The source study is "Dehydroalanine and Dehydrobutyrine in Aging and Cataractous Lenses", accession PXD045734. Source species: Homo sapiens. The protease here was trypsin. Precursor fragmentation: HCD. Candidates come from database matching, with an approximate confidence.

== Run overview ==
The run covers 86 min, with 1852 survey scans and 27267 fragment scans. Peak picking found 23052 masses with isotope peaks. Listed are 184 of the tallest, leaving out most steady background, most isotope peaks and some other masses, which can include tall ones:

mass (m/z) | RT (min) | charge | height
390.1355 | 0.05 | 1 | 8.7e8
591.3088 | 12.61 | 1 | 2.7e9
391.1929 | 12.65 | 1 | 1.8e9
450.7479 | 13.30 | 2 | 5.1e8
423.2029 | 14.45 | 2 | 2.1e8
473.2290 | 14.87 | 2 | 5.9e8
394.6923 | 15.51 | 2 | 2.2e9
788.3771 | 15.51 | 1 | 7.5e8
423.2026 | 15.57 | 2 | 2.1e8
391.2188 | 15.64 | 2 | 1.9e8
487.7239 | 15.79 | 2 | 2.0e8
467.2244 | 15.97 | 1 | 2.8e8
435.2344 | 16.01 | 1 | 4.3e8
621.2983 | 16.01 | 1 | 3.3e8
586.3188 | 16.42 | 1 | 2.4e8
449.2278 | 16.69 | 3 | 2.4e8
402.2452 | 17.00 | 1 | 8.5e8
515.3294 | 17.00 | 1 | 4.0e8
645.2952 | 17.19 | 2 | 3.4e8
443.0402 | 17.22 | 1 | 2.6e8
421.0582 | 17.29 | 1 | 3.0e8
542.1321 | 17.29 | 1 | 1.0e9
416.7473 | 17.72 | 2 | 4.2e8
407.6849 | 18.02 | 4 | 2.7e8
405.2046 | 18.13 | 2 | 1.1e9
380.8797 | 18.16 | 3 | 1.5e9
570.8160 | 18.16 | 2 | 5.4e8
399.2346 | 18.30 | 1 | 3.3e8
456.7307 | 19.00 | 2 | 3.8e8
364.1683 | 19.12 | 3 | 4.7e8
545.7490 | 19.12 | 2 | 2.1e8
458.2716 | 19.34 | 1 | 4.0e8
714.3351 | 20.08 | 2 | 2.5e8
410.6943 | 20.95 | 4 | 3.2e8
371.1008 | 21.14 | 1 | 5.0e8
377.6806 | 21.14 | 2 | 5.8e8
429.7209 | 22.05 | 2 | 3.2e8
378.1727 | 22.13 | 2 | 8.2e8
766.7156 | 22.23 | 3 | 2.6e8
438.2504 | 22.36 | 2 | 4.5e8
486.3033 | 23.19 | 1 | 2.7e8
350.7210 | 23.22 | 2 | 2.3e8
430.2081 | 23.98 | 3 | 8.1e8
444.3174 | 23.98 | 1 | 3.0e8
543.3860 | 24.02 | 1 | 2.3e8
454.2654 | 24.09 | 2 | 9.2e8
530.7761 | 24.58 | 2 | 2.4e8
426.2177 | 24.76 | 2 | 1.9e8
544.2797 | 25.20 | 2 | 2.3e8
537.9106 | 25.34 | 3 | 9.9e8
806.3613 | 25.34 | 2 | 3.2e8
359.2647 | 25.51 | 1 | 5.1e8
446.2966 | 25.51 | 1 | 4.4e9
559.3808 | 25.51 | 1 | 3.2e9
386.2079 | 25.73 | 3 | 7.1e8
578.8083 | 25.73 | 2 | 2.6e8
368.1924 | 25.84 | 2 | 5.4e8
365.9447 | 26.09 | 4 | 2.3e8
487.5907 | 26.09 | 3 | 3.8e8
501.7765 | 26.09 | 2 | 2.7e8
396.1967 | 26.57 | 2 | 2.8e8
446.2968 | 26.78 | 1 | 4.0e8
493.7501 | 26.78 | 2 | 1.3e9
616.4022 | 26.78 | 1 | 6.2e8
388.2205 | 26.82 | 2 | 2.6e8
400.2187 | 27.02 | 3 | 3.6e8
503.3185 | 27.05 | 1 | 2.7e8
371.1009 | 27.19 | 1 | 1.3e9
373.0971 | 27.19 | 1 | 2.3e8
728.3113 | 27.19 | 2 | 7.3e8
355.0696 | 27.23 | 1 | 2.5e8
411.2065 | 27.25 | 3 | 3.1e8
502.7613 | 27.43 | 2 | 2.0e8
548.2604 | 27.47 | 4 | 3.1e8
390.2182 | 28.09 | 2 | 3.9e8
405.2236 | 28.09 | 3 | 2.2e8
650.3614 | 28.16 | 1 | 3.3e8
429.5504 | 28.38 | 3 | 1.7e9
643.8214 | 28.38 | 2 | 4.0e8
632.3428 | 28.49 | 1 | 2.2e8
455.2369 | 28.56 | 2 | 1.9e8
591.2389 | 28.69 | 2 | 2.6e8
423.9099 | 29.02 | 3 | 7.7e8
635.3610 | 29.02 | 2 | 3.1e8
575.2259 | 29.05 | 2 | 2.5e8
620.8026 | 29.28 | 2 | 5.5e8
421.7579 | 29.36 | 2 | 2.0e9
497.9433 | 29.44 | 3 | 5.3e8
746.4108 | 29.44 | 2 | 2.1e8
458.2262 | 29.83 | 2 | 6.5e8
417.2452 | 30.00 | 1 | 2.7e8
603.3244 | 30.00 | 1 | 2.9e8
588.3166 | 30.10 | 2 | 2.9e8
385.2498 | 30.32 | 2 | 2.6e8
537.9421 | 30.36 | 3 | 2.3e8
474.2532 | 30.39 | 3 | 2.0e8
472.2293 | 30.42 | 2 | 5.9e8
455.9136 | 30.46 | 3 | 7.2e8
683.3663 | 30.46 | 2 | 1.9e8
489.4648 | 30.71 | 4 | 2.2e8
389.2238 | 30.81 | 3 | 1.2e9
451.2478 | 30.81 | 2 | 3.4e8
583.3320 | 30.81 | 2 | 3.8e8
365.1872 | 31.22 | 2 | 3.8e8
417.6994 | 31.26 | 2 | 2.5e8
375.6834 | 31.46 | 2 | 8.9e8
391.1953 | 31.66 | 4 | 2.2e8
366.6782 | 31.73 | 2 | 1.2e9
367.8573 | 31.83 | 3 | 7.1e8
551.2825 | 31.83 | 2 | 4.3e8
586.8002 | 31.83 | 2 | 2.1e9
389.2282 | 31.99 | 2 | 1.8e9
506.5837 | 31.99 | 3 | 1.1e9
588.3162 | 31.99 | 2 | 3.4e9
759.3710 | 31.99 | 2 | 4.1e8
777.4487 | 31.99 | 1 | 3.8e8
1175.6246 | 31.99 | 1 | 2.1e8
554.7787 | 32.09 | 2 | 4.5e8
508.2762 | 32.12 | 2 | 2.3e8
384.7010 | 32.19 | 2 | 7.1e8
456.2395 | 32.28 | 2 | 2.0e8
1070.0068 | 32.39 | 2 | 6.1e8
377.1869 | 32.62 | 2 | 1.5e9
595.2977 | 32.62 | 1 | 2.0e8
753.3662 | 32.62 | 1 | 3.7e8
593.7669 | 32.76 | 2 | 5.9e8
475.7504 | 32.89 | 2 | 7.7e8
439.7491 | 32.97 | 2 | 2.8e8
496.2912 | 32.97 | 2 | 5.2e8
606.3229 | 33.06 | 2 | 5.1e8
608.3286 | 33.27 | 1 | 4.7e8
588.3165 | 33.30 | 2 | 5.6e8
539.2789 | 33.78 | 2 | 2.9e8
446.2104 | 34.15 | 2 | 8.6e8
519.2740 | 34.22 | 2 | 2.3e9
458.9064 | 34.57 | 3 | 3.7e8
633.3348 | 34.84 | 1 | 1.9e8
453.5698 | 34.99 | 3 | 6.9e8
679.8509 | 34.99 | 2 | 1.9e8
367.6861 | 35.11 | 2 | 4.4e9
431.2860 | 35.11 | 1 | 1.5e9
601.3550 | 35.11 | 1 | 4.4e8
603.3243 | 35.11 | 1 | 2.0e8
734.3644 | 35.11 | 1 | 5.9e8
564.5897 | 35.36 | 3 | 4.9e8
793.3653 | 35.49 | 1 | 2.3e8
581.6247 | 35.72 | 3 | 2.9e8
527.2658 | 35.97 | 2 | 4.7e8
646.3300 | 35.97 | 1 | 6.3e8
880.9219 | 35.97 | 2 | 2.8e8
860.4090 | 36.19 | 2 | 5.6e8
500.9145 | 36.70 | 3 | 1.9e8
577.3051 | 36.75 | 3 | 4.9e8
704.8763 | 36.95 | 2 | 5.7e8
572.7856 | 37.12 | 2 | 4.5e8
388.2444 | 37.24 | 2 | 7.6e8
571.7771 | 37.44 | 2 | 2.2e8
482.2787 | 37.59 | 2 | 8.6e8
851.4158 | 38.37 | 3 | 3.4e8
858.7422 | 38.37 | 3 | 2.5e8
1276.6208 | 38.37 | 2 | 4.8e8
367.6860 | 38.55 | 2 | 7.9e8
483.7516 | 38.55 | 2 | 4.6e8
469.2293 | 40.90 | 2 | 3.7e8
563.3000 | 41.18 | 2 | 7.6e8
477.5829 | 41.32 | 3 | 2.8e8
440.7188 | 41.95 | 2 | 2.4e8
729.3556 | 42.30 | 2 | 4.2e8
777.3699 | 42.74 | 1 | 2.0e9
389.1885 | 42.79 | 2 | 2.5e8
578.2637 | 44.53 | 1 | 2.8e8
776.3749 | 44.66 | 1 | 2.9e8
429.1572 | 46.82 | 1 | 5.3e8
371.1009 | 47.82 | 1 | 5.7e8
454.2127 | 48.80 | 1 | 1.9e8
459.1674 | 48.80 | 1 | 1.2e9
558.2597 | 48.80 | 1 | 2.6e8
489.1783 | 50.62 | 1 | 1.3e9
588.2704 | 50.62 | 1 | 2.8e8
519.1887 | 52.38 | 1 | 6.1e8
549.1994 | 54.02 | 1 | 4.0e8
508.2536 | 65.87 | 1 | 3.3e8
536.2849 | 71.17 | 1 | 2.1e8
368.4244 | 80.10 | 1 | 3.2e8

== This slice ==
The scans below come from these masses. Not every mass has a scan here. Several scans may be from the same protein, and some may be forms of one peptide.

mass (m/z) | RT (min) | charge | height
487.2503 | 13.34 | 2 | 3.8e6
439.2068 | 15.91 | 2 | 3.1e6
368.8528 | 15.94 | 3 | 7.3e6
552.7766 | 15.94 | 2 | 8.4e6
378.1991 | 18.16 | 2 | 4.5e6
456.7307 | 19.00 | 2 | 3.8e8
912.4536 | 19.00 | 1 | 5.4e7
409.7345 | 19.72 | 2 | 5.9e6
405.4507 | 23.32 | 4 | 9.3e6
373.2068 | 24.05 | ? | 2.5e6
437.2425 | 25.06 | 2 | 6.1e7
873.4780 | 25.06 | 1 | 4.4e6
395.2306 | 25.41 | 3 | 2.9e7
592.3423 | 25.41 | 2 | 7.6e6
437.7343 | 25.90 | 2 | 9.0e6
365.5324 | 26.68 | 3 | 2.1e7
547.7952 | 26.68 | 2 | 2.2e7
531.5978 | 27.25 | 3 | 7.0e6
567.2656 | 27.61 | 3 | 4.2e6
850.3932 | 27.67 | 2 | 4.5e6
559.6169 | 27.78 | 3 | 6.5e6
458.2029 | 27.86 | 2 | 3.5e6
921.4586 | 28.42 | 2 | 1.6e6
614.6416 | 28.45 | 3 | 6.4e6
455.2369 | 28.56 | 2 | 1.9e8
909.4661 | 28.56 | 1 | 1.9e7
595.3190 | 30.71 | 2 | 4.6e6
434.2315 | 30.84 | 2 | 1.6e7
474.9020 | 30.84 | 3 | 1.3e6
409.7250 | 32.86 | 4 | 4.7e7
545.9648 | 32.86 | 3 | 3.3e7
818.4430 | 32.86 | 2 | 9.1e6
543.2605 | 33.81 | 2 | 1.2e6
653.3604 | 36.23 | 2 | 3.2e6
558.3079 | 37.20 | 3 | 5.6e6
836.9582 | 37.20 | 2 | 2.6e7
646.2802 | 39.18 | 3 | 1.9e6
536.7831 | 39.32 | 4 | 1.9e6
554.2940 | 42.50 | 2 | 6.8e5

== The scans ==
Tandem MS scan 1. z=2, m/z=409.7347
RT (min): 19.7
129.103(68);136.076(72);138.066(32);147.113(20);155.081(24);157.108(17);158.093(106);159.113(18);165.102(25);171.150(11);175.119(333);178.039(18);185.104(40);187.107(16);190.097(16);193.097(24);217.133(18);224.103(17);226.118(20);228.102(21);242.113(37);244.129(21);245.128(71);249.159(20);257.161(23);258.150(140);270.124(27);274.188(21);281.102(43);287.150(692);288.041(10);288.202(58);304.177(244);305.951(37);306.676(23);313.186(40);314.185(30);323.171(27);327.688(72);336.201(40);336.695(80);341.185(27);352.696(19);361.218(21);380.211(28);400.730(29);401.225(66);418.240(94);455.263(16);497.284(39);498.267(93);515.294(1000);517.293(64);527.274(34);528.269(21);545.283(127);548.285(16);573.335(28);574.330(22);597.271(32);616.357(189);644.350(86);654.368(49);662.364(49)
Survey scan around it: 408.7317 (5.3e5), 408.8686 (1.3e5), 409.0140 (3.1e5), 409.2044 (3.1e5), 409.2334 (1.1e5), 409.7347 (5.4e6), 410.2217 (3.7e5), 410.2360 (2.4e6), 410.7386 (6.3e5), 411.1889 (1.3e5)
Annotation:
ion	m/z
int(PG)	155.081
y1-18	157.108
y1-17	158.093
int(SV-28)	159.113
y1	175.119
int(SV)	187.107
int(PGS-18)	224.103
int(GSV-18)	226.118
int(PGS)	242.113
int(GSV)	244.129
y2-17	257.161
y5(2+)	258.150
y2	274.188
b2-17	287.150
b2	304.177
y6-17(2+)	327.688
y6(2+)	336.201
y3	361.218
p-18(2+)	400.730
b3	401.225
y4	418.240
y5-18	497.284
y5-17	498.267
y5	515.294
b5-18	527.274
b5	545.283
a6	616.357
b6	644.350
y6-17	654.368
Sequence: FRPGSVR
Confidence in the match: very high
Not ruled out: none close

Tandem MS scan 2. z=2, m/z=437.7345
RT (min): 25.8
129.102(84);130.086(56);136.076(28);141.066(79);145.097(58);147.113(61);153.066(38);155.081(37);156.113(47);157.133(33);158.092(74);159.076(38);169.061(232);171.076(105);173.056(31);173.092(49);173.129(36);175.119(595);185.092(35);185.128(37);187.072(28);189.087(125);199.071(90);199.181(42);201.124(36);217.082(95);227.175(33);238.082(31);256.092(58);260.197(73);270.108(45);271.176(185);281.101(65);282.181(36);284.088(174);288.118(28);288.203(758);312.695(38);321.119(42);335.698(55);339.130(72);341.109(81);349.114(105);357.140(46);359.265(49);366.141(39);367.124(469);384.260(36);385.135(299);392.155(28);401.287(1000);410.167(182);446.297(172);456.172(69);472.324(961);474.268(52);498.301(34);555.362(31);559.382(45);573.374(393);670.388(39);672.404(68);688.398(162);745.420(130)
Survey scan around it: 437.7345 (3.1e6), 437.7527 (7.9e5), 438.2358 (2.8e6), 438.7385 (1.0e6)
Annotation:
ion	m/z
int(TA-28)	145.097
int(TA-18)	155.081
int(AI-28)	157.133
y1-17	158.092
a2	159.076
b2-18	169.061
int(GD)	173.056
int(TA)	173.092
y1	175.119
int(AI)	185.128
b2	187.072
int(DT-28)	189.087
int(DT-18)	199.071
int(IL-28)	199.181
int(DT)	217.082
int(IL)	227.175
int(DTA-18)	270.108
y2-17	271.176
b3-18	284.088
int(DTA)	288.118
y2	288.203
y6-18(2+)	335.698
y3-17	384.260
b4-18	385.135
y3	401.287
b5-18	456.172
y4	472.324
y5-18	555.362
y5	573.374
y6-18	670.388
y6	688.398
y7	745.420
Sequence: Q[Deamidated]GDTAILR
Confidence in the match: very high
Not ruled out: none close

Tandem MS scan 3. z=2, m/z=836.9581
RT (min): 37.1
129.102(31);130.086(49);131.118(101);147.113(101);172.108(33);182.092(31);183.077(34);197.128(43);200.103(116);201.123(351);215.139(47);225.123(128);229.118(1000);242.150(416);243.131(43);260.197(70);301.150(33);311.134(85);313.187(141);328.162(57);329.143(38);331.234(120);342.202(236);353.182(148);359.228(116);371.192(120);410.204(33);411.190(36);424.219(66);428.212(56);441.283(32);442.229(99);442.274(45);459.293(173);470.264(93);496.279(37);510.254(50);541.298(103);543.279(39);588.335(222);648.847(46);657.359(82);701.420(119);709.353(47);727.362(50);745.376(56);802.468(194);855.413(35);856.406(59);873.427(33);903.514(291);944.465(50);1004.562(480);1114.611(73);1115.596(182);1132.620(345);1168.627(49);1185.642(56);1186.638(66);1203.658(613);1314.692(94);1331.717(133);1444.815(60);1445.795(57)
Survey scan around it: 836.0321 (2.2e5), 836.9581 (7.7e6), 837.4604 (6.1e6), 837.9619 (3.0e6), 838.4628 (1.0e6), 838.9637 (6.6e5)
Annotation:
ion	m/z
y1-18	129.102
y1-17	130.086
y1	147.113
int(QA-28)	172.108
int(TL-18)	197.128
int(QA)	200.103
a2	201.123
int(TL)	215.139
b2	229.118
int(LQ)	242.150
y2	260.197
int(AQT)	301.150
int(EQA-18)	311.134
int(LQA)	313.187
int(QAQ)	328.162
int(EQA)	329.143
y3	331.234
b3	342.202
int(ELQ-18)	353.182
int(ELQ)	371.192
y4-18	441.283
int(ELQA)	442.229
y4	459.293
b4	470.264
b5	541.298
y5	588.335
y12-18(2+)	657.359
y6	701.420
y7	802.468
y8	903.514
y9	1004.562
y10-18	1114.611
y10-17	1115.596
y10	1132.620
y11-18	1185.642
y11-17	1186.638
y11	1203.658
y12-17	1314.692
y12	1331.717
Sequence: VELQAQTTTLEQAIK
Confidence in the match: very high
Not ruled out: none close

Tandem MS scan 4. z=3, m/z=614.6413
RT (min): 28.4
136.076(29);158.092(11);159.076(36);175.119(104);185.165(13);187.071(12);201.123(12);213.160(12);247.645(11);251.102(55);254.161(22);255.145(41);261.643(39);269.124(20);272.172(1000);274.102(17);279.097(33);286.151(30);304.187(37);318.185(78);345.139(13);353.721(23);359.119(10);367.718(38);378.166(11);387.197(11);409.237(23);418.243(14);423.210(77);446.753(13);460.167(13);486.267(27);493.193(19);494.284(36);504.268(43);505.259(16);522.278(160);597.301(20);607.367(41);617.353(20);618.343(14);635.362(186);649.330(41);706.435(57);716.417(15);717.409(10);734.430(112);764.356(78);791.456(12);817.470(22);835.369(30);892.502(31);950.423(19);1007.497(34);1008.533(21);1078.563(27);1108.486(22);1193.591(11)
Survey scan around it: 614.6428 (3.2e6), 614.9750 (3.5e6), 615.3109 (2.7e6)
Annotation:
ion	m/z
imm(Y)	136.076
y1-17	158.092
int(TG)	159.076
y1	175.119
int(VL-28)	185.165
int(DA)	187.071
int(VT)	201.123
int(VL)	213.160
int(N[Deamidated]Y-28)	251.102
y2-18	254.161
y2-17	255.145
b4(2+)	261.643
b2-17	269.124
y2	272.172
int(TGD)	274.102
int(N[Deamidated]Y)	279.097
b2	286.151
b5(2+)	318.185
int(TGDA)	345.139
int(GDAN[Deamidated])	359.119
b6(2+)	367.718
int(N[Deamidated]YV)	378.166
y3	387.197
b7-18(2+)	409.237
b7(2+)	418.243
b3	423.210
b8(2+)	446.753
y4	486.267
int(N[Deamidated]YVD)	493.193
a4	494.284
b9(2+)	504.268
b4	522.278
b11(2+)	597.301
a5	607.367
b5-18	617.353
b5	635.362
y5	649.330
a6	706.435
b6-18	716.417
b6-17	717.409
b6	734.430
y6	764.356
b7-18	817.470
b8	892.502
y8	950.423
b10	1078.563
y10	1108.486
b11	1193.591
Sequence: ERHVLVTGDAN[Deamidated]YVDPR
Confidence in the match: very high
Not ruled out: none close

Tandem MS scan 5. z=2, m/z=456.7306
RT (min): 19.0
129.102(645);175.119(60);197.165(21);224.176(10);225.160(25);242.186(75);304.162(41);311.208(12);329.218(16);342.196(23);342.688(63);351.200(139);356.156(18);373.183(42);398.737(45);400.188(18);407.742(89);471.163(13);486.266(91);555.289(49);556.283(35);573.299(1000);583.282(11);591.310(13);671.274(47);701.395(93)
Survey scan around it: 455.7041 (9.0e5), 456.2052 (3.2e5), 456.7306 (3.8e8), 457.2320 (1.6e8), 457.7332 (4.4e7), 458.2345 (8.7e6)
Annotation:
ion	m/z
y1	175.119
b2-18	224.176
b2-17	225.160
b2	242.186
y2	304.162
b3-18	311.208
b3	329.218
y6-98(2+)	351.200
y3-98	373.183
y6(2+)	400.188
p-98(2+)	407.742
y3	471.163
y4-98	486.266
y5-98	573.299
y5	671.274
y6-98	701.395
Sequence: LKSIS[Phospho]ER
Confidence in the match: very high
Not ruled out: none close

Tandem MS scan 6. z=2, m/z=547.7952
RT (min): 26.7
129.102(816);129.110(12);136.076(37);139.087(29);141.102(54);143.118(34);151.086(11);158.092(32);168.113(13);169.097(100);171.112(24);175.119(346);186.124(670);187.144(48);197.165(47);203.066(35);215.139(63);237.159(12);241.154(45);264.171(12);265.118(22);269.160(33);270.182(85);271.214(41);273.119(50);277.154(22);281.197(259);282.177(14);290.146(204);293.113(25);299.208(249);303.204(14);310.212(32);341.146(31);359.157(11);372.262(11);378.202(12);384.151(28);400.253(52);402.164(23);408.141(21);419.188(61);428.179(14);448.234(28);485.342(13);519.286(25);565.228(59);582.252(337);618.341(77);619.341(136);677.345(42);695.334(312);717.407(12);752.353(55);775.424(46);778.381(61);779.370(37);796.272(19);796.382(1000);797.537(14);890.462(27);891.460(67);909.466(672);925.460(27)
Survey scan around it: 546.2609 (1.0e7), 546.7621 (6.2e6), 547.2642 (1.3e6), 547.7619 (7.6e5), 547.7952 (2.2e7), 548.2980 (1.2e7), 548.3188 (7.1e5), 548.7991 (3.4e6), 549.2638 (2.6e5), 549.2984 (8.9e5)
Annotation:
ion	m/z
imm(Y)	136.076
y1-17	158.092
b2-18	168.113
b2-17	169.097
y1	175.119
b2	186.124
int(IT-28)	187.144
int(IT)	215.139
int(YE-28)	265.118
a3	271.214
y2-17	273.119
int(LY)	277.154
b3-18	281.197
y2	290.146
int(YE)	293.113
b3	299.208
a4	372.262
int(TLY)	378.202
b4	400.253
y3-17	402.164
int(YED)	408.141
y3	419.188
y8(2+)	519.286
y4-17	565.228
y4	582.252
y5	695.334
y6	796.382
y7-18	891.460
y7	909.466
Sequence: GKITLYEDR
Confidence in the match: very high
Not ruled out: none close

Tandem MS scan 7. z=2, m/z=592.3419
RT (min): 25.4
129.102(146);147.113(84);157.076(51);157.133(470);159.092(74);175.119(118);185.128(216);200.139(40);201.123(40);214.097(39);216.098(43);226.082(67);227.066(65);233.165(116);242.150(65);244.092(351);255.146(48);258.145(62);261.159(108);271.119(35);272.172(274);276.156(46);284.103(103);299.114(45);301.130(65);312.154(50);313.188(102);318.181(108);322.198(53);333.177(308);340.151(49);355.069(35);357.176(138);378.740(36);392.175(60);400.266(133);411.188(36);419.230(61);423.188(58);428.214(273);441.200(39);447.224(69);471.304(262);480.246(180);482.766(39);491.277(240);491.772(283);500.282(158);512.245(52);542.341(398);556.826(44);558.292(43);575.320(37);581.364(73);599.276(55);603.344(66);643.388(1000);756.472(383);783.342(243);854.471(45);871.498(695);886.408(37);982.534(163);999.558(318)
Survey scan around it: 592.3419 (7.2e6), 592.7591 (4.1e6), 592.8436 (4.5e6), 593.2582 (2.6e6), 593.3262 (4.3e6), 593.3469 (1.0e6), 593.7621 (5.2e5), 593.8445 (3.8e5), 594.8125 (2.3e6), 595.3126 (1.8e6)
Annotation:
ion	m/z
a2	157.133
y1	175.119
b2	185.128
int(AK)	200.139
int(QD-28)	216.098
int(LQ)	242.150
int(QD)	244.092
y2-17	255.146
y2	272.172
b3	313.188
y6(2+)	322.198
int(LQD)	357.176
y7(2+)	378.740
y3	400.266
b4-17	411.188
b4	428.214
y4	471.304
y9-18(2+)	491.277
y9-17(2+)	491.772
y9(2+)	500.282
y5	542.341
y10(2+)	556.826
y6	643.388
y7	756.472
y8-17	854.471
y8	871.498
y9-17	982.534
y9	999.558
Sequence: ALQDITAAKPR
Confidence in the match: very high
Not ruled out: none close

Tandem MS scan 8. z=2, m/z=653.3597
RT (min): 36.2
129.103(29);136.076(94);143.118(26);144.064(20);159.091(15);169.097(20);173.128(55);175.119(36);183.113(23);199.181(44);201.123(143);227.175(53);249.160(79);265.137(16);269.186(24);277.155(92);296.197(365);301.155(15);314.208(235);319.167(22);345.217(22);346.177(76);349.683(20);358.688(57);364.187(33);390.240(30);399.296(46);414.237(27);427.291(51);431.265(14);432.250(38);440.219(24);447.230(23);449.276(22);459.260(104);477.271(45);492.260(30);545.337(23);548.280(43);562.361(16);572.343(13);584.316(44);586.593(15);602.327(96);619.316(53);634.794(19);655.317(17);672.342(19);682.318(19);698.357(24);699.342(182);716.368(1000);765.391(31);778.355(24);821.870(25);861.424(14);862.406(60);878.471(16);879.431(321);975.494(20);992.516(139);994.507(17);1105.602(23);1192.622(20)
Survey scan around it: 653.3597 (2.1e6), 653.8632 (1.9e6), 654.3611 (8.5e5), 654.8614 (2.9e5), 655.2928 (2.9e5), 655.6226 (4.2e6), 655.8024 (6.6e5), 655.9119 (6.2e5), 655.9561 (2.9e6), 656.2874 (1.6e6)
Annotation:
ion	m/z
imm(Y)	136.076
int(PA)	169.097
a2	173.128
b2-18	183.113
int(IL-28)	199.181
b2	201.123
int(IL)	227.175
int(LY-28)	249.160
int(LY)	277.155
b3-18	296.197
y6-18(2+)	301.155
b3	314.208
y7-18(2+)	349.683
y7(2+)	358.688
int(ILY)	390.240
a4	399.296
b4	427.291
y8(2+)	440.219
y4	447.230
int(SILY)	477.271
y5	548.280
b5-18	572.343
int(PATTGR)	584.316
y6	619.316
y7-18	698.357
y7-17	699.342
y7	716.368
y8-18	861.424
y8-17	862.406
y8	879.431
y9-17	975.494
y9	992.516
y10	1105.602
y11	1192.622
Sequence: LSILYPATTGRN
Confidence in the match: very high
Not ruled out: none close

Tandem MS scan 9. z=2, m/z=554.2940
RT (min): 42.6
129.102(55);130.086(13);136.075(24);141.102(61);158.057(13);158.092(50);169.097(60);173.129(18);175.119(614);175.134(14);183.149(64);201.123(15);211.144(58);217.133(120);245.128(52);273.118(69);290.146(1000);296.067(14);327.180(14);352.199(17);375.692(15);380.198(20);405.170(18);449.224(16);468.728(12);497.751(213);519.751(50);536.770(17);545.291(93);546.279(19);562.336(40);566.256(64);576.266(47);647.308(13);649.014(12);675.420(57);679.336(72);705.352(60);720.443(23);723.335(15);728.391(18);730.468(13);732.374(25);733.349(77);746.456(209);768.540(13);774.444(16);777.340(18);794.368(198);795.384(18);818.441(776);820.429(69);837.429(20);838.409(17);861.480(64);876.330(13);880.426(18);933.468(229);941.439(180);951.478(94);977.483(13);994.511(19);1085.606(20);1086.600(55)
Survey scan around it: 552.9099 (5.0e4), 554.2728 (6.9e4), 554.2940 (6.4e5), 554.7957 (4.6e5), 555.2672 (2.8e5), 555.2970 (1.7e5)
Annotation: none made
Sequence: not identified

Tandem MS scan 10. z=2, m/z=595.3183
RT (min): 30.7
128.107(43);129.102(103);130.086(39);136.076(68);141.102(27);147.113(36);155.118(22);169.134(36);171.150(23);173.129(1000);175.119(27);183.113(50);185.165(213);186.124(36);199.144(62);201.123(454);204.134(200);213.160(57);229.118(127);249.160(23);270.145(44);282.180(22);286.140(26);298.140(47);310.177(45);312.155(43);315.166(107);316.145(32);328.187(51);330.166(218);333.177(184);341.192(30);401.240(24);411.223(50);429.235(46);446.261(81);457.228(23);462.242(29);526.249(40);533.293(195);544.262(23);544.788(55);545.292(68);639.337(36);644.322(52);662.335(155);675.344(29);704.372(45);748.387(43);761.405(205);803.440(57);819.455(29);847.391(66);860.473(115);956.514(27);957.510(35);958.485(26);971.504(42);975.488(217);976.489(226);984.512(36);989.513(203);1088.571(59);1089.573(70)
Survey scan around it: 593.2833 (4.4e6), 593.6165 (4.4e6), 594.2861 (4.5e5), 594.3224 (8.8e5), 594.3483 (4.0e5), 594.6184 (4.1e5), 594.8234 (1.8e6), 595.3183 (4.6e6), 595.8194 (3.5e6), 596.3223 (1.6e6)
Annotation:
ion	m/z
y1-18	129.102
y1-17	130.086
y1	147.113
int(VV-28)	171.150
a2	173.129
b2-18	183.113
int(VV)	199.144
b2	201.123
int(VE)	229.118
int(VEV-18)	310.177
b3-18	312.155
y2-18	315.166
int(VEV)	328.187
b3	330.166
y2	333.177
a4	401.240
b4-18	411.223
b4	429.235
y3	446.261
int(EVVE)	457.228
y4	533.293
b6-18	639.337
y5-18	644.322
y5	662.335
y6	761.405
y7	860.473
y8-18	971.504
y8	989.513
Sequence: TVEVVESIE[Carbamidomethyl]K
Confidence in the match: moderate
Not ruled out: none close

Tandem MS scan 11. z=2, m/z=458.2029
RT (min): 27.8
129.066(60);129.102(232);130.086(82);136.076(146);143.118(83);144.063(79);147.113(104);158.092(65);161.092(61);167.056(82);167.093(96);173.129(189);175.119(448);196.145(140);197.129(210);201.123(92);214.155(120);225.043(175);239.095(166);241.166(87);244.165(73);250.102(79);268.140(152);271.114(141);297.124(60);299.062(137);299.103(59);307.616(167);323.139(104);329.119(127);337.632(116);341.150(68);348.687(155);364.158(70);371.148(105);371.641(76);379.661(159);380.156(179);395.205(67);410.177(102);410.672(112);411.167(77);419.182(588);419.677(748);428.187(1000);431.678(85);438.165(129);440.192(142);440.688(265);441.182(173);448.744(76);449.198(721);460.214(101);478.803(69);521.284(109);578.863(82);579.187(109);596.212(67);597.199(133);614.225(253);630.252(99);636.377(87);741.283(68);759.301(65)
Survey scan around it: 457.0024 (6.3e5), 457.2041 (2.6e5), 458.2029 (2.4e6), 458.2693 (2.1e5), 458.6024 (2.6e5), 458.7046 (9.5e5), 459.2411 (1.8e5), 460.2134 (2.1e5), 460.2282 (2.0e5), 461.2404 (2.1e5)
Annotation: none made
Sequence: unknown

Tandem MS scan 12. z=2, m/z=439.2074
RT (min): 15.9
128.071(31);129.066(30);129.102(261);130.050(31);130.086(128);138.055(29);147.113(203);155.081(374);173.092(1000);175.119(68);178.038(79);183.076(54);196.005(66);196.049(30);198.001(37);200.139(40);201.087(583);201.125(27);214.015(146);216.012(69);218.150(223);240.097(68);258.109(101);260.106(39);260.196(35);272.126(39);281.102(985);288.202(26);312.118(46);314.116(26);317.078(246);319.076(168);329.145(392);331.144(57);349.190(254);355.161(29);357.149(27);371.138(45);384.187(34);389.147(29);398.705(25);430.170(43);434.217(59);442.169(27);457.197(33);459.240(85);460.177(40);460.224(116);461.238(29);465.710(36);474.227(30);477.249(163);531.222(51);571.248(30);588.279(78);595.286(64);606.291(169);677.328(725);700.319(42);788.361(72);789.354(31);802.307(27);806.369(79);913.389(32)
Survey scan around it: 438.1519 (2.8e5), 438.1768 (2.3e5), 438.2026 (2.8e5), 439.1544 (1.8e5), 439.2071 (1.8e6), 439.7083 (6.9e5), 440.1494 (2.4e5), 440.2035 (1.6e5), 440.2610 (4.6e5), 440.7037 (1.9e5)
Annotation:
ion	m/z
y1-18	129.102
y1-17	130.086
y1	147.113
a2	173.092
b2-18	183.076
y2-18	200.139
b2	201.087
y2-17	201.125
y2	218.150
int(EQ-18)	240.097
int(EQ)	258.109
int(QM)	260.106
b3	272.126
int(AEQ)	329.145
int(QMA)	331.144
y3	349.190
int(EQM-18)	371.138
int(EQM)	389.147
y4-18	459.240
y4-17	460.224
y4	477.249
y5-18	588.279
y5	606.291
y6	677.328
y7-18	788.361
y7	806.369
Sequence: AEAEQMAK
Confidence in the match: very high
Not ruled out: none close

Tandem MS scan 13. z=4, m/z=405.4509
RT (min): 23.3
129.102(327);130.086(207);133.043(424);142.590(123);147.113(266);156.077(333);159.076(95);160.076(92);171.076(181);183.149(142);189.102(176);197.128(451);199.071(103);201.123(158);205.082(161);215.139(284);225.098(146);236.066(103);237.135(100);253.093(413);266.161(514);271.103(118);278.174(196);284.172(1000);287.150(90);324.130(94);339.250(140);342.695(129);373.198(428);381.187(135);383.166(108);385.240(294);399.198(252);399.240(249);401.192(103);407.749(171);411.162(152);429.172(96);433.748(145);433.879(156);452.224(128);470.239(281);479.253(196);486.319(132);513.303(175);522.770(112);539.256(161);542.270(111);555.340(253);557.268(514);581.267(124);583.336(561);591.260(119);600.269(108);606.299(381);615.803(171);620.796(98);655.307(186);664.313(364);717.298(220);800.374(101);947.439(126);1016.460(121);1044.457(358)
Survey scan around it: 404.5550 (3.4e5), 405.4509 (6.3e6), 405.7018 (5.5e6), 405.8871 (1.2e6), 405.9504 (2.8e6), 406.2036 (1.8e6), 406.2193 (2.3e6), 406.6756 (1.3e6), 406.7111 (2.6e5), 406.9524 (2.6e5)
Annotation: none made
Sequence: unknown

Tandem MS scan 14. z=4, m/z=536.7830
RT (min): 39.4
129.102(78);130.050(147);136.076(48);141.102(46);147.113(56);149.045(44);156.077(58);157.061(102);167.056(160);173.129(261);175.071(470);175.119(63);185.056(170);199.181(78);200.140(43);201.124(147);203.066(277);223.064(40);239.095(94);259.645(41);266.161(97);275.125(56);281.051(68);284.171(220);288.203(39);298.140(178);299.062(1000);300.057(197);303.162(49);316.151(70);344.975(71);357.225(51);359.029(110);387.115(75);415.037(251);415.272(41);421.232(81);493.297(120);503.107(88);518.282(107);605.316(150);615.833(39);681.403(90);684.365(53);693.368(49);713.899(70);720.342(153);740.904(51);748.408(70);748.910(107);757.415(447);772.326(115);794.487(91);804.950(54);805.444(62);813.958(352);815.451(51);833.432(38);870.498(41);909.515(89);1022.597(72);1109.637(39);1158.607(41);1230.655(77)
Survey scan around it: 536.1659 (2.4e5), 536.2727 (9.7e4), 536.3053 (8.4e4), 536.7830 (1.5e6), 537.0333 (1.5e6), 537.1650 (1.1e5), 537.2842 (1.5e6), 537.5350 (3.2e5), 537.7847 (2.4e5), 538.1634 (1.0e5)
Annotation:
ion	m/z
y1-18	129.102
y1	147.113
a2	175.071
b2-18	185.056
b2	203.066
y4(2+)	259.645
y2-18	266.161
y2	284.171
int(DSL-18)	298.140
y5(2+)	303.162
int(DSL)	316.151
int(SLR)	357.225
b4-18	387.115
y3	421.232
y4	518.282
y5	605.316
y12(2+)	713.899
y6	720.342
y13-18(2+)	748.408
y13-18(2+) iso1	748.910
y13(2+)	757.415
y14-18(2+)	804.950
y14-17(2+)	805.444
y14(2+)	813.958
y7	833.432
y15(2+)	870.498
Sequence: DSDSLLSLRPLNIDSPHHK
Confidence in the match: very high
Not ruled out: none close

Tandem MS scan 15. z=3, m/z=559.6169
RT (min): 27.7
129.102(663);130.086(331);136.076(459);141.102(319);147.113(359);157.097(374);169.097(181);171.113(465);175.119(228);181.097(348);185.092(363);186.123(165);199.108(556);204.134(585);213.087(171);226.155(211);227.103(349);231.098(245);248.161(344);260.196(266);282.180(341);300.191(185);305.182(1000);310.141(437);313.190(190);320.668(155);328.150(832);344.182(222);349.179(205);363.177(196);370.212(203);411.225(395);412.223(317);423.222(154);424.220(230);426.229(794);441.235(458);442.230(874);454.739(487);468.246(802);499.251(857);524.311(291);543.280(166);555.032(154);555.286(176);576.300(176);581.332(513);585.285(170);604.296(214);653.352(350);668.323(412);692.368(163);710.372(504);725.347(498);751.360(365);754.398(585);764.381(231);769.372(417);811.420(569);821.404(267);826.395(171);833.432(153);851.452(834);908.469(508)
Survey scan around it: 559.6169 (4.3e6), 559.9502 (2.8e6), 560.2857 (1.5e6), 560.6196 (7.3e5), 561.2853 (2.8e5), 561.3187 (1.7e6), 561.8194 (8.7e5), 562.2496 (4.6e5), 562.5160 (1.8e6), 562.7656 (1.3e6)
Annotation:
ion	m/z
y1-18	129.102
y1-17	130.086
imm(Y)	136.076
y1	147.113
b3(2+)	157.097
b2	185.092
y2	248.161
int(PTE-18)	310.141
b3	313.190
int(PTE)	328.150
int(TEL)	344.182
b6(2+)	363.177
y3	411.225
b4-18	424.220
y7(2+)	426.229
int(PTEL)	441.235
b4	442.230
y4	524.311
int(PTELY)	604.296
y5	653.352
b6	725.347
y6	754.398
b7	826.395
y7	851.452
Sequence: SPKEPE[Carbamidomethyl]TPTELYTK
Confidence in the match: very low
Not ruled out: SPKEPETPTE[Carbamidomethyl]LYTK (very low); [Carbamidomethyl]-SPKEPETPTELYTK (very low)
The doubt is over which residue is modified.

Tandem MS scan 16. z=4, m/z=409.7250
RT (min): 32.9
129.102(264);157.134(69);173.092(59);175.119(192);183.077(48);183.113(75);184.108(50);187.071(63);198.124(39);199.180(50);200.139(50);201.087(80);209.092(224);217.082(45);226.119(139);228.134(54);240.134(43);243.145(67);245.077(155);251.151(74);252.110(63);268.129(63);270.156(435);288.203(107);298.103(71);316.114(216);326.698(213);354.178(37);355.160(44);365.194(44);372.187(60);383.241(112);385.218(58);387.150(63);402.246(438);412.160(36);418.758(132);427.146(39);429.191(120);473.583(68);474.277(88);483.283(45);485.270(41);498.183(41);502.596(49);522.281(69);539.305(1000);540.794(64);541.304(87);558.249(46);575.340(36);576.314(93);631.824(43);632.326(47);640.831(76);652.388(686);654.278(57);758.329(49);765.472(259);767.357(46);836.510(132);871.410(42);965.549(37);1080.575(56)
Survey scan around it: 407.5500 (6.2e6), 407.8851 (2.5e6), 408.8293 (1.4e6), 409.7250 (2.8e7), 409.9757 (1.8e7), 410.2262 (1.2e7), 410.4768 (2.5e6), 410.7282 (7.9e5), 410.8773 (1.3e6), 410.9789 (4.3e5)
Annotation:
ion	m/z
int(EA-28)	173.092
y1	175.119
int(EA-18)	183.077
int(AD)	187.071
a2	200.139
int(EA)	201.087
int(DE-28)	217.082
b2	228.134
int(NK)	243.145
int(DE)	245.077
int(LH)	251.151
int(HN)	252.110
y4(2+)	270.156
y2	288.203
int(EAD-18)	298.103
int(EAD)	316.114
y5(2+)	326.698
int(NKE-18)	354.178
int(LHN)	365.194
int(NKE)	372.187
y6(2+)	383.241
y3-17	385.218
int(ADEA)	387.150
y3	402.246
y7(2+)	418.758
y8-18(2+)	474.277
y8(2+)	483.283
b4	485.270
y4-17	522.281
y4	539.305
y9(2+)	540.794
y10(2+)	576.314
y11-18(2+)	631.824
y11-17(2+)	632.326
y11(2+)	640.831
y5	652.388
y6	765.472
y7	836.510
b8	871.410
y8	965.549
y9	1080.575
Sequence: LNKEADEALLHNLR
Confidence in the match: very high
Not ruled out: none close

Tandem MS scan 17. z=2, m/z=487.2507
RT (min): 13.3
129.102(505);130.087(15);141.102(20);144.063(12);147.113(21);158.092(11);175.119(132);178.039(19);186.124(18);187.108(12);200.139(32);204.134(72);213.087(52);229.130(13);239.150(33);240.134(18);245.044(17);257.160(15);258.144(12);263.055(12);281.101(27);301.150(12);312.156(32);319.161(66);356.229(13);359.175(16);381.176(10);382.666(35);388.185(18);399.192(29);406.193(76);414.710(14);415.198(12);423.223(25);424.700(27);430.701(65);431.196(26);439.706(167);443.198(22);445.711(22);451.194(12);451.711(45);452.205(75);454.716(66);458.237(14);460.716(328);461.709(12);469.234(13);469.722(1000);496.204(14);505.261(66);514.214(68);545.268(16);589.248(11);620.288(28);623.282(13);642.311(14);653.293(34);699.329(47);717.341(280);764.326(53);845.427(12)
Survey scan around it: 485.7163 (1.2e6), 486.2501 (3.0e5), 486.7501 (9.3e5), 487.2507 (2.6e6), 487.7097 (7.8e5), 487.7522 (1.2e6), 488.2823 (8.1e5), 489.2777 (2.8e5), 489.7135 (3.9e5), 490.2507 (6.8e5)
Annotation:
ion	m/z
y1-18	129.102
y1-17	130.087
y1	147.113
b2	186.124
y2-18	301.150
y2	319.161
y3-18	388.185
y3	406.193
Sequence: KGGDLPSD[Carbamidomethyl]K
Confidence in the match: very low
Not ruled out: KGGDLPSDK[Carbamidomethyl] (very low)
The doubt is over which residue is modified.

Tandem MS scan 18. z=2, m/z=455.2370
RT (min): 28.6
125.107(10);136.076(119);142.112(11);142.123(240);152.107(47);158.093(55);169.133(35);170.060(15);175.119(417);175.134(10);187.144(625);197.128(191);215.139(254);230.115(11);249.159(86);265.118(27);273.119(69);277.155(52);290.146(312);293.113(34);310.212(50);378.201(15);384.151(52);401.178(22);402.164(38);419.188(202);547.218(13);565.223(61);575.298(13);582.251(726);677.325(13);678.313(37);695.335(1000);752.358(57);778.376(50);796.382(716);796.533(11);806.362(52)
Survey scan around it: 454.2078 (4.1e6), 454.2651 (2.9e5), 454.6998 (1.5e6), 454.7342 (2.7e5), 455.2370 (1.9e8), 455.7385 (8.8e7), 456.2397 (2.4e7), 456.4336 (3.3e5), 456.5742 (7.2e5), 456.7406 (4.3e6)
Relative to scan 6, the neutral mass is about 185.12 Da lighter. Recurring here: scan 6's y1, y2, y3, y4, y5 and y6. Shifted by that mass: scan 6's b4 to 215.139 (b2 here).
Annotation:
ion	m/z
imm(Y)	136.076
y1-17	158.093
y1	175.119
a2	187.144
b2-18	197.128
b2	215.139
int(LY-28)	249.159
int(YE-28)	265.118
y2-17	273.119
int(LY)	277.155
y2	290.146
int(YE)	293.113
b3-18	310.212
int(TLY)	378.201
y3-18	401.178
y3-17	402.164
y3	419.188
y4-17	565.223
y4	582.251
y5-18	677.325
y5-17	678.313
y5	695.335
y6-18	778.376
y6	796.382
Sequence: ITLYEDR
Confidence in the match: very high
Not ruled out: none close

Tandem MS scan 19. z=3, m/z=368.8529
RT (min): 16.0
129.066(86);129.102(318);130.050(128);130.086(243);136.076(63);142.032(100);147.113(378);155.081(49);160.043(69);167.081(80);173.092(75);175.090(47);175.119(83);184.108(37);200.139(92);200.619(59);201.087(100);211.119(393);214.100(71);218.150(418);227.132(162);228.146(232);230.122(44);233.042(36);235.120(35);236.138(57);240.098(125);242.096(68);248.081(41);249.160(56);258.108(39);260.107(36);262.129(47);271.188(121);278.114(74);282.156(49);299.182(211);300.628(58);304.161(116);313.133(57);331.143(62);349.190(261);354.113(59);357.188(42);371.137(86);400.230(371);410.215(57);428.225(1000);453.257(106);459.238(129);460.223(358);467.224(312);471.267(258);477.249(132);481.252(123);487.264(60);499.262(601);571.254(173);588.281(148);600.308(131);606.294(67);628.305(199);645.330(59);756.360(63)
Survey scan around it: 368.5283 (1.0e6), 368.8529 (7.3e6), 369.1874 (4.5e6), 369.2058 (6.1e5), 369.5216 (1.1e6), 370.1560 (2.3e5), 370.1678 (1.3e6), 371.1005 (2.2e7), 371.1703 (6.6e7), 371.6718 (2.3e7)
Against scan 12, the neutral mass is about 227.14 Da heavier. Recurring here: that scan's y1, y2, y3, y4 and y5. Moved by the same mass: that scan's b2 to 428.225 (b4 here), b3 to 499.262 (b5 here).
Annotation:
ion	m/z
y1-18	129.102
y1-17	130.086
y1	147.113
int(AE-28)	173.092
y2-18	200.139
int(AE)	201.087
b2-17	211.119
y2	218.150
b2	228.146
int(EQ-18)	240.098
int(EQ)	258.108
int(QM)	260.107
a3	271.188
b3-17	282.156
b3	299.182
int(QMA)	331.143
y3	349.190
int(RAE)	357.188
a4	400.230
b4-18	410.215
b4	428.225
y4-18	459.238
y4-17	460.223
a5	471.267
y4	477.249
b5-18	481.252
b5	499.262
y5-18	588.281
a6	600.308
y5	606.294
b6	628.305
b7	756.360
Sequence: ARAEAEQMAK
Confidence in the match: very high
Not ruled out: none close

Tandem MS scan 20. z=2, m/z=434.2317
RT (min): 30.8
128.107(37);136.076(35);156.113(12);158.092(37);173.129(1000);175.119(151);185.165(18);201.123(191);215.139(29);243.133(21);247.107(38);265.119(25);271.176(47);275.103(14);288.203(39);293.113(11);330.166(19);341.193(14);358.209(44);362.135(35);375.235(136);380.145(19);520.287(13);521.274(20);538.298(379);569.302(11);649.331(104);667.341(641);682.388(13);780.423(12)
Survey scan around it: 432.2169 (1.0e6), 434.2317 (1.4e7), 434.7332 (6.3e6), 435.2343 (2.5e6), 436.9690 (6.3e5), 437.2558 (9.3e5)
Annotation:
ion	m/z
imm(Y)	136.076
y1-17	158.092
a2	173.129
y1	175.119
b2	201.123
int(LE-28)	215.139
int(LE)	243.133
int(EY-28)	265.119
y2-17	271.176
int(EY-18)	275.103
y2	288.203
int(EY)	293.113
b3	330.166
y3-17	358.209
int(EYS-18)	362.135
y3	375.235
int(EYS)	380.145
y4-18	520.287
y4-17	521.274
y4	538.298
y5-18	649.331
y5	667.341
y6	780.423
Sequence: SLEYSLR
Confidence in the match: very high
Not ruled out: none close

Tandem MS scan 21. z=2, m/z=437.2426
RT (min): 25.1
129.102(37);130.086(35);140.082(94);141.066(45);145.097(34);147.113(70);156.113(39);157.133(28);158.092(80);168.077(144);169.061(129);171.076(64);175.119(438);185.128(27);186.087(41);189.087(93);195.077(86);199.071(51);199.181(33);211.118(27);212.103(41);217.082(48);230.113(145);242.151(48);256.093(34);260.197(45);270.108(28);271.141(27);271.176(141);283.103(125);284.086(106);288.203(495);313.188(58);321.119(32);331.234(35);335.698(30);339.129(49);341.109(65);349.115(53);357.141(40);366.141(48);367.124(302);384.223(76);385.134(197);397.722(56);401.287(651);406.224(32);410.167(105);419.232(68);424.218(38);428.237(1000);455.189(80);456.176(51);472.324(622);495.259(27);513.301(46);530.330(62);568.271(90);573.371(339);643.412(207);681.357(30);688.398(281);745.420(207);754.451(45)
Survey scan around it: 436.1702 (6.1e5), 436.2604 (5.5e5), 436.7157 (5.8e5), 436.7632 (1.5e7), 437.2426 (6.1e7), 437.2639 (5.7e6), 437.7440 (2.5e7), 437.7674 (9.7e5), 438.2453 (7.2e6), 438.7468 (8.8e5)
Against scan 2, the neutral mass is about 0.98 Da lighter. Shared peaks include scan 2's y1, y2, y3, y4, y5, y6 and y7. Moved by the same mass: scan 2's b2 to 186.087.
Annotation:
ion	m/z
int(AI-28)	157.133
a2	158.092
b2-18	168.077
b2-17	169.061
y1	175.119
int(AI)	185.128
b2	186.087
int(DT-28)	189.087
int(DT-18)	199.071
int(DT)	217.082
y2-17	271.176
b3-18	283.103
b3-17	284.086
y2	288.203
y6-18(2+)	335.698
b4-17	385.134
y3	401.287
p-18(2+)	428.237
b5-18	455.189
b5-17	456.176
y4	472.324
b6-18	568.271
y5	573.371
b7-18	681.357
y6	688.398
y7	745.420
Sequence: QGDTAILR
Confidence in the match: very high
Not ruled out: none close

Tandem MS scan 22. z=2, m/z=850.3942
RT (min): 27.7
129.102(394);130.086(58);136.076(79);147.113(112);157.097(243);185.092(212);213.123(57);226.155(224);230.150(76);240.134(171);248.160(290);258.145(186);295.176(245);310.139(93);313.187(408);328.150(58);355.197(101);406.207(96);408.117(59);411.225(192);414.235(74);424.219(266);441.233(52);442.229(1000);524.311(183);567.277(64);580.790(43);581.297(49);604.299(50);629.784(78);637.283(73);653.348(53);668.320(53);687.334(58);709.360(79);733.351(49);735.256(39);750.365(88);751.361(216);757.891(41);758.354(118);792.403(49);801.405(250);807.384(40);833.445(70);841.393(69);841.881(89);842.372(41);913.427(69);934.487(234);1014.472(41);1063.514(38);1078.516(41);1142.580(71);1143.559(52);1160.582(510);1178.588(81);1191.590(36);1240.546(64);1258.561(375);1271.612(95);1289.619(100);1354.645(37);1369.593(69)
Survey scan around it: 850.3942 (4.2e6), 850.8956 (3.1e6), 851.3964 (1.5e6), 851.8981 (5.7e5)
Annotation:
ion	m/z
y1-18	129.102
y1-17	130.086
imm(Y)	136.076
y1	147.113
a2	157.097
b2	185.092
int(PK)	226.155
y2-18	230.150
int(KE-18)	240.134
y2	248.160
int(KE)	258.145
b3-18	295.176
int(PTE-18)	310.139
b3	313.187
int(PTE)	328.150
int(PKE)	355.197
int(PET[Phospho])	408.117
y3	411.225
a4	414.235
b4-18	424.219
int(PTEL)	441.233
b4	442.229
y4	524.311
y10-98(2+)	580.790
int(PKEPE)	581.297
int(PTELY)	604.299
y10(2+)	629.784
y5	653.348
b6	668.320
y12-98(2+)	709.360
int(PET[Phospho]PTE)	735.256
b7-98	751.361
y13-98(2+)	757.891
y12(2+)	758.354
p-98(2+)	801.405
y7-18	833.445
p-18(2+)	841.393
p-17(2+)	841.881
y8-98	934.487
y10-98	1160.582
b11-98	1191.590
y10-18	1240.546
y10	1258.561
y11-98	1289.619
b12-98	1354.645
y11-18	1369.593
Sequence: SPKEPET[Phospho]PTELYTK
Confidence in the match: high
Not ruled out: SPKEPETPT[Phospho]ELYTK (very low)
The doubt is over which residue is modified.

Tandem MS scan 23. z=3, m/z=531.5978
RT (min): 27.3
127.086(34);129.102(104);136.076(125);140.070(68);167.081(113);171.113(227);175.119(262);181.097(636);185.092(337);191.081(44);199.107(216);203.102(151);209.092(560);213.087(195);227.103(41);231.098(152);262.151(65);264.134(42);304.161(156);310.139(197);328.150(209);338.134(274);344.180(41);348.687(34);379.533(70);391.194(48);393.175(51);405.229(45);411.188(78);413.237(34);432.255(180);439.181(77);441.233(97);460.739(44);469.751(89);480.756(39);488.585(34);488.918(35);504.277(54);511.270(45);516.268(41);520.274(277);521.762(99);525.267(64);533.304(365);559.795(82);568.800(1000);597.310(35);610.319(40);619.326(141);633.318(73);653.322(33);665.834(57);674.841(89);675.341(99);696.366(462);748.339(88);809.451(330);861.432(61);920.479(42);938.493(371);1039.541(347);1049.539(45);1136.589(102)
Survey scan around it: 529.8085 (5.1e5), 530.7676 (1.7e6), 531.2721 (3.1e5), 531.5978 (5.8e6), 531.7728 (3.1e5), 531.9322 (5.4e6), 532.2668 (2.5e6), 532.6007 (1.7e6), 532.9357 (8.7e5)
Annotation:
ion	m/z
imm(Y)	136.076
y1	175.119
a2	199.107
int(ET-28)	203.102
b2-18	209.092
int(ET-18)	213.087
b2	227.103
int(ET)	231.098
y2	304.161
a3	328.150
b3-18	338.134
int(TEL)	344.180
y5(2+)	348.687
y6(2+)	405.229
y3	432.255
b4-18	439.181
int(PTEL)	441.233
y7(2+)	469.751
y12(3+)	488.585
y12(3+) iso1	488.918
y8-18(2+)	511.270
y8(2+)	520.274
y4	533.304
y9-18(2+)	559.795
y9(2+)	568.800
y10-18(2+)	610.319
y10(2+)	619.326
y11-18(2+)	674.841
y11-18(2+) iso1	675.341
y5	696.366
y6	809.451
y7-18	920.479
y7	938.493
y8	1039.541
y9	1136.589
Sequence: EPETPTELYTKER
Confidence in the match: very high
Not ruled out: none close

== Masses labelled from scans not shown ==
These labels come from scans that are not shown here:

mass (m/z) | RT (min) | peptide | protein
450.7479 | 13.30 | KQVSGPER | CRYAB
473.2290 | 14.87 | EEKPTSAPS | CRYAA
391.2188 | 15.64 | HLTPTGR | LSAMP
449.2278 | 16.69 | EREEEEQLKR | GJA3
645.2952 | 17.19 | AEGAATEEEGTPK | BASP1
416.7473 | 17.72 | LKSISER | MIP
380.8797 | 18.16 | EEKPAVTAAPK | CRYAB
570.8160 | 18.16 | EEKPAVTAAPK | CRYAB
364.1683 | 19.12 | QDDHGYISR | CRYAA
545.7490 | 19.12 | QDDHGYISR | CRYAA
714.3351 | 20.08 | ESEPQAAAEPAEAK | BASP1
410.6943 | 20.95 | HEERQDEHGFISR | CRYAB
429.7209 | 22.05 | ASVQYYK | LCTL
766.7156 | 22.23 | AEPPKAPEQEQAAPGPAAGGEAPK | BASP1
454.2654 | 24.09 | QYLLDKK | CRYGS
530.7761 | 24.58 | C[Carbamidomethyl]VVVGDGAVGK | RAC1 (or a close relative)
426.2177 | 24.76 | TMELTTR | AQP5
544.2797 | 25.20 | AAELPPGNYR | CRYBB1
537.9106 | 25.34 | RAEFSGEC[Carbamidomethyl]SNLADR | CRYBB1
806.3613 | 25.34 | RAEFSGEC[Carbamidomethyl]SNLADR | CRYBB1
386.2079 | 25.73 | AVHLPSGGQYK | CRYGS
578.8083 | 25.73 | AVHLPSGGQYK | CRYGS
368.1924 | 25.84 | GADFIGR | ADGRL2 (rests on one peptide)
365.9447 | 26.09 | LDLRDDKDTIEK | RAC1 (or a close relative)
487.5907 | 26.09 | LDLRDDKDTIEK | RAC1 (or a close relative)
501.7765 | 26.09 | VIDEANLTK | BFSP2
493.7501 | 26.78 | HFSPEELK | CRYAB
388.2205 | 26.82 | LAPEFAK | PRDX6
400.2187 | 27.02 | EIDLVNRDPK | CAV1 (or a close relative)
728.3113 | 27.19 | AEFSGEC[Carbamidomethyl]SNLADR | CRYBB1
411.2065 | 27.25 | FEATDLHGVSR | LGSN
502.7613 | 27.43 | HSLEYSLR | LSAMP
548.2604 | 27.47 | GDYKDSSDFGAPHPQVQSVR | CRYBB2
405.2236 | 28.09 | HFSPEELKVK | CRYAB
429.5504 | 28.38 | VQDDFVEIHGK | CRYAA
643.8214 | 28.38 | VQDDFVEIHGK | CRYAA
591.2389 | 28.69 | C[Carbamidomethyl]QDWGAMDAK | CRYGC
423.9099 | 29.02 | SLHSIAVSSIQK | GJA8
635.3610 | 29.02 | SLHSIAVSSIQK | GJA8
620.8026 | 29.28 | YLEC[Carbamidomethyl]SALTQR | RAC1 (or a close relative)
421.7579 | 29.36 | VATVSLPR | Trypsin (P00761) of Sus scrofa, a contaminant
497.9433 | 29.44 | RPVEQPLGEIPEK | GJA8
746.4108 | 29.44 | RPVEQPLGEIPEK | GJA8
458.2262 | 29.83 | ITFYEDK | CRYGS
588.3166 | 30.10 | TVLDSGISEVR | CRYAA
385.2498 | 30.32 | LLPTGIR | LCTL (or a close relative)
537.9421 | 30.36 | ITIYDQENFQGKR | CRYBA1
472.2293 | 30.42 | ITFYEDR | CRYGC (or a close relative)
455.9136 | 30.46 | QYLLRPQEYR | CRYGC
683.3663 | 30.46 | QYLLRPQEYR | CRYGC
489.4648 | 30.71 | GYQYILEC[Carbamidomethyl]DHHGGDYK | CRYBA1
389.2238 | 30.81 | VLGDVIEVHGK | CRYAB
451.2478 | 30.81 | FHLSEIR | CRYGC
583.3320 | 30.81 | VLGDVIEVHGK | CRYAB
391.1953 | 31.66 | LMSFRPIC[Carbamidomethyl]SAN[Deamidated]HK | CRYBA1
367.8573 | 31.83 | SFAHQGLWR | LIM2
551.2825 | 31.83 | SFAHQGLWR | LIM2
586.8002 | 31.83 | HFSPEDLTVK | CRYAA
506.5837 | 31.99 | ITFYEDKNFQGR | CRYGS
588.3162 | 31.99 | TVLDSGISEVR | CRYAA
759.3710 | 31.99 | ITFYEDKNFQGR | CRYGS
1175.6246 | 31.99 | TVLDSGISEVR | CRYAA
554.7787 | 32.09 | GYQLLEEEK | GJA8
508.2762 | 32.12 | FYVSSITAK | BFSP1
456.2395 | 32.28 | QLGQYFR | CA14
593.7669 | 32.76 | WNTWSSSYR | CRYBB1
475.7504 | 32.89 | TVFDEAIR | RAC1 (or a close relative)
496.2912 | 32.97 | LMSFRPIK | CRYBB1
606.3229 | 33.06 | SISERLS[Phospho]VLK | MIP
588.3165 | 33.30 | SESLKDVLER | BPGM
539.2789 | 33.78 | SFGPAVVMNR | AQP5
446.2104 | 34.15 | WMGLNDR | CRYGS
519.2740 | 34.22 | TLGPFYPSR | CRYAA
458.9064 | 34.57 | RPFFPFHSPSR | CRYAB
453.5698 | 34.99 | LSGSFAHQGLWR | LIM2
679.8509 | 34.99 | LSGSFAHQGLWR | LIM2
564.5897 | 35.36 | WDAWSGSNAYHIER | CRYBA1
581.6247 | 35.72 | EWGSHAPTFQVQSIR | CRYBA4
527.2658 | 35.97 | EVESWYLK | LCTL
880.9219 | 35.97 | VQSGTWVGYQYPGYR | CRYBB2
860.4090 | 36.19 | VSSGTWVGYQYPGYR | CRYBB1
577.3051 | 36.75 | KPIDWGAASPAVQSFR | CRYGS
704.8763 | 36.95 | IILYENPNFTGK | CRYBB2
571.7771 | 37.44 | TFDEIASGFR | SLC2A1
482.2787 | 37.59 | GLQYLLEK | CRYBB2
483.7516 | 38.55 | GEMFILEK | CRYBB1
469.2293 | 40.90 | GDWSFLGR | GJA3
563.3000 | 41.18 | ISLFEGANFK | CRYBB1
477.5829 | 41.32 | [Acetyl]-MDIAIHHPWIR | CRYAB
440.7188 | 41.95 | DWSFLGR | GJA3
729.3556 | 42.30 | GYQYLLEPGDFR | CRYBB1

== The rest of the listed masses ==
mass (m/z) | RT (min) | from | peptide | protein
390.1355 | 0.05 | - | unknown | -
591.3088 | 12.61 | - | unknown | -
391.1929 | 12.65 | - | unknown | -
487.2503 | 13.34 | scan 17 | KGGDLPSD[Carbamidomethyl]K (only a guess) | NFASC, if the peptide is right
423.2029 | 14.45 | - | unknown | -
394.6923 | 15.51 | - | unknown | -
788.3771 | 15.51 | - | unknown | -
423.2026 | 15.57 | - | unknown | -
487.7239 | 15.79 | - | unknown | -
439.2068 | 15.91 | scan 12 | AEAEQMAK | FLOT1
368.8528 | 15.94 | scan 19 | ARAEAEQMAK | FLOT1
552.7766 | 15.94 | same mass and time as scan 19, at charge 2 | ARAEAEQMAK | FLOT1
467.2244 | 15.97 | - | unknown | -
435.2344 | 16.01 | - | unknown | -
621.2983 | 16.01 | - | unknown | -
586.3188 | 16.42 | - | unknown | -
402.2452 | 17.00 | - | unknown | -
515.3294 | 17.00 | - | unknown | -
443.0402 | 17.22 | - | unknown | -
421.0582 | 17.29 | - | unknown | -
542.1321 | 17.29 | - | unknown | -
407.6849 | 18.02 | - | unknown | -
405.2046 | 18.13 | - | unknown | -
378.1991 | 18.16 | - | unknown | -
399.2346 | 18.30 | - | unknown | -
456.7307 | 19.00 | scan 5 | LKSIS[Phospho]ER | MIP
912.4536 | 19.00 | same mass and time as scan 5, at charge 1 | LKSIS[Phospho]ER | MIP
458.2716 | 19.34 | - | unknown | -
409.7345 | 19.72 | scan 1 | FRPGSVR | LSAMP
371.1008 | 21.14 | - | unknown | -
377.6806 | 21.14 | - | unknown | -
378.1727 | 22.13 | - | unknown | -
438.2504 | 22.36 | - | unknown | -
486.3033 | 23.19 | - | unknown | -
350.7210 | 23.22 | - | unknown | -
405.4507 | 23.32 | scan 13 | unknown | -
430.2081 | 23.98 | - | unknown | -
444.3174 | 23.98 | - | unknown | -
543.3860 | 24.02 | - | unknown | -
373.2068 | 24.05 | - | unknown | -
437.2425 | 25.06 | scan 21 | QGDTAILR | LSAMP
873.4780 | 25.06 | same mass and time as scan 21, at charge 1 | QGDTAILR | LSAMP
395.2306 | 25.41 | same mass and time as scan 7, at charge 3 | ALQDITAAKPR | BFSP1
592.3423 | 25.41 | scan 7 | ALQDITAAKPR | BFSP1
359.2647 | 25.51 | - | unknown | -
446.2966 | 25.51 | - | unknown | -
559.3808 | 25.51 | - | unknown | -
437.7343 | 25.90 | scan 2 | Q[Deamidated]GDTAILR | LSAMP
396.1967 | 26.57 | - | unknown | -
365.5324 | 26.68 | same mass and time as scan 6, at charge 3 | GKITLYEDR | CRYGD
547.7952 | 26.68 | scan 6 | GKITLYEDR | CRYGD
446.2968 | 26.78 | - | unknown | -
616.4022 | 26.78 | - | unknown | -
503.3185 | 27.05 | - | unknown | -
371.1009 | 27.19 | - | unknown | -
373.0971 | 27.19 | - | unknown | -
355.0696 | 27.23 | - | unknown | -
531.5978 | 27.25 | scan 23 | EPETPTELYTKER | BFSP1
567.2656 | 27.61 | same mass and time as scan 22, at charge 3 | SPKEPET[Phospho]PTELYTK (site uncertain) | BFSP1
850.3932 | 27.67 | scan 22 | SPKEPET[Phospho]PTELYTK (site uncertain) | BFSP1
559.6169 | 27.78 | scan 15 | SPKEPE[Carbamidomethyl]TPTELYTK (only a guess) | BFSP1, if the peptide is right
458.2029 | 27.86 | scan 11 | unknown | -
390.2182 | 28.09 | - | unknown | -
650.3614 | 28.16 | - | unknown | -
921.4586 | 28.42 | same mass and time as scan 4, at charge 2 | ERHVLVTGDAN[Deamidated]YVDPR | BFSP1
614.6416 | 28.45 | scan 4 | ERHVLVTGDAN[Deamidated]YVDPR | BFSP1
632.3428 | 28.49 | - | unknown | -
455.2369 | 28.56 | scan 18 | ITLYEDR | CRYGD (or a close relative)
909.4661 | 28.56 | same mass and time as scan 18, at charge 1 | ITLYEDR | CRYGD (or a close relative)
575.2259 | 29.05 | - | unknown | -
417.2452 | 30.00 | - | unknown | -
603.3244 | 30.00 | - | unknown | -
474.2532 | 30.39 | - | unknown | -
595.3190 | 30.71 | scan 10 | TVEVVESIE[Carbamidomethyl]K (uncertain) | BFSP1, if the peptide is right
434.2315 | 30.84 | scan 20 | SLEYSLR | LSAMP (or a close relative)
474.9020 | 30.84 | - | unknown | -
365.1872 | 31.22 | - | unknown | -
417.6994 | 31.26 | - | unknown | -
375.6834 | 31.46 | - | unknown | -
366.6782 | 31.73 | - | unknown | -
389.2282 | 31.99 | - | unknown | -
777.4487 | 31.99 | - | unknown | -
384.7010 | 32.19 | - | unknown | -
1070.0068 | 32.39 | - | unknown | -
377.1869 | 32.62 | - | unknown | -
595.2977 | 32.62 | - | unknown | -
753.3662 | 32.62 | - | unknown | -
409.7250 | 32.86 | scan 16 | LNKEADEALLHNLR | BFSP1
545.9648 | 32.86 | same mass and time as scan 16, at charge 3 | LNKEADEALLHNLR | BFSP1
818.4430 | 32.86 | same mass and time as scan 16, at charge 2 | LNKEADEALLHNLR | BFSP1
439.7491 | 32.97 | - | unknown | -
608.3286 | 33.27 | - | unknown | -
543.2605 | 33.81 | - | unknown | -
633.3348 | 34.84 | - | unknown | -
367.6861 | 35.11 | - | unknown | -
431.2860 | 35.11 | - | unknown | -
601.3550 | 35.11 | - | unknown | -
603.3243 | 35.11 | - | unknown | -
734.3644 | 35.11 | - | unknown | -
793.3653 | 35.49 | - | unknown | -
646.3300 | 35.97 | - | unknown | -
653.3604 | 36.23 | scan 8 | LSILYPATTGRN | PRDX6
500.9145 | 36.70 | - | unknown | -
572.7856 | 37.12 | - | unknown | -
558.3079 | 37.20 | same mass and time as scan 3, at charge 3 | VELQAQTTTLEQAIK | BFSP1
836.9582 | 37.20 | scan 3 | VELQAQTTTLEQAIK | BFSP1
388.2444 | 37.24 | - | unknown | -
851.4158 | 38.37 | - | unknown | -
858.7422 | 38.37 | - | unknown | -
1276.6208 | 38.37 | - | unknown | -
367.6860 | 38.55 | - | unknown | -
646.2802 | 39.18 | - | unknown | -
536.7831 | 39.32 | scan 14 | DSDSLLSLRPLNIDSPHHK | CRYBB3
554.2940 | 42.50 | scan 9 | unknown | -
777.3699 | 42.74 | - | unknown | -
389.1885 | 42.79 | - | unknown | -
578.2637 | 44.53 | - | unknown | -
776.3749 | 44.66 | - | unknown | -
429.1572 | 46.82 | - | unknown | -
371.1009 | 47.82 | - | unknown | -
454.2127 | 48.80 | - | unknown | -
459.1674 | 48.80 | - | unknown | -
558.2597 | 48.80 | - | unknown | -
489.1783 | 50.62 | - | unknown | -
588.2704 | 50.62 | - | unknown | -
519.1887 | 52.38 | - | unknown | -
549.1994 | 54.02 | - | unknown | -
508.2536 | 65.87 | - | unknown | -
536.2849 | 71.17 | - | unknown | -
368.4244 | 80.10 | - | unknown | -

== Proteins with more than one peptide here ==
- Scans 1, 2, 20 and 21: 3 peptides of Limbic system-associated membrane protein (LSAMP, Q13449). These scans cover residues 45-52, 91-97 and 306-312 of its 338 residues. 1 of the peptides could also come from a close relative.
- Scans 3, 4, 7, 16, 22 and 23: 6 peptides of Filensin (BFSP1, Q12934). These scans cover residues 144-157, 240-254, 352-362 and 454-483 of its 665 residues. Scans 10 and 15 may belong here too.
- Scans 6 and 18: 2 peptides of Gamma-crystallin D (CRYGD, P07320). These scans cover residues 2-10 of its 174 residues. 1 of the peptides could also come from a close relative.
- Scans 12 and 19: 2 peptides of Flotillin-1 (FLOT1, O75955). These scans cover residues 331-340 of its 427 residues.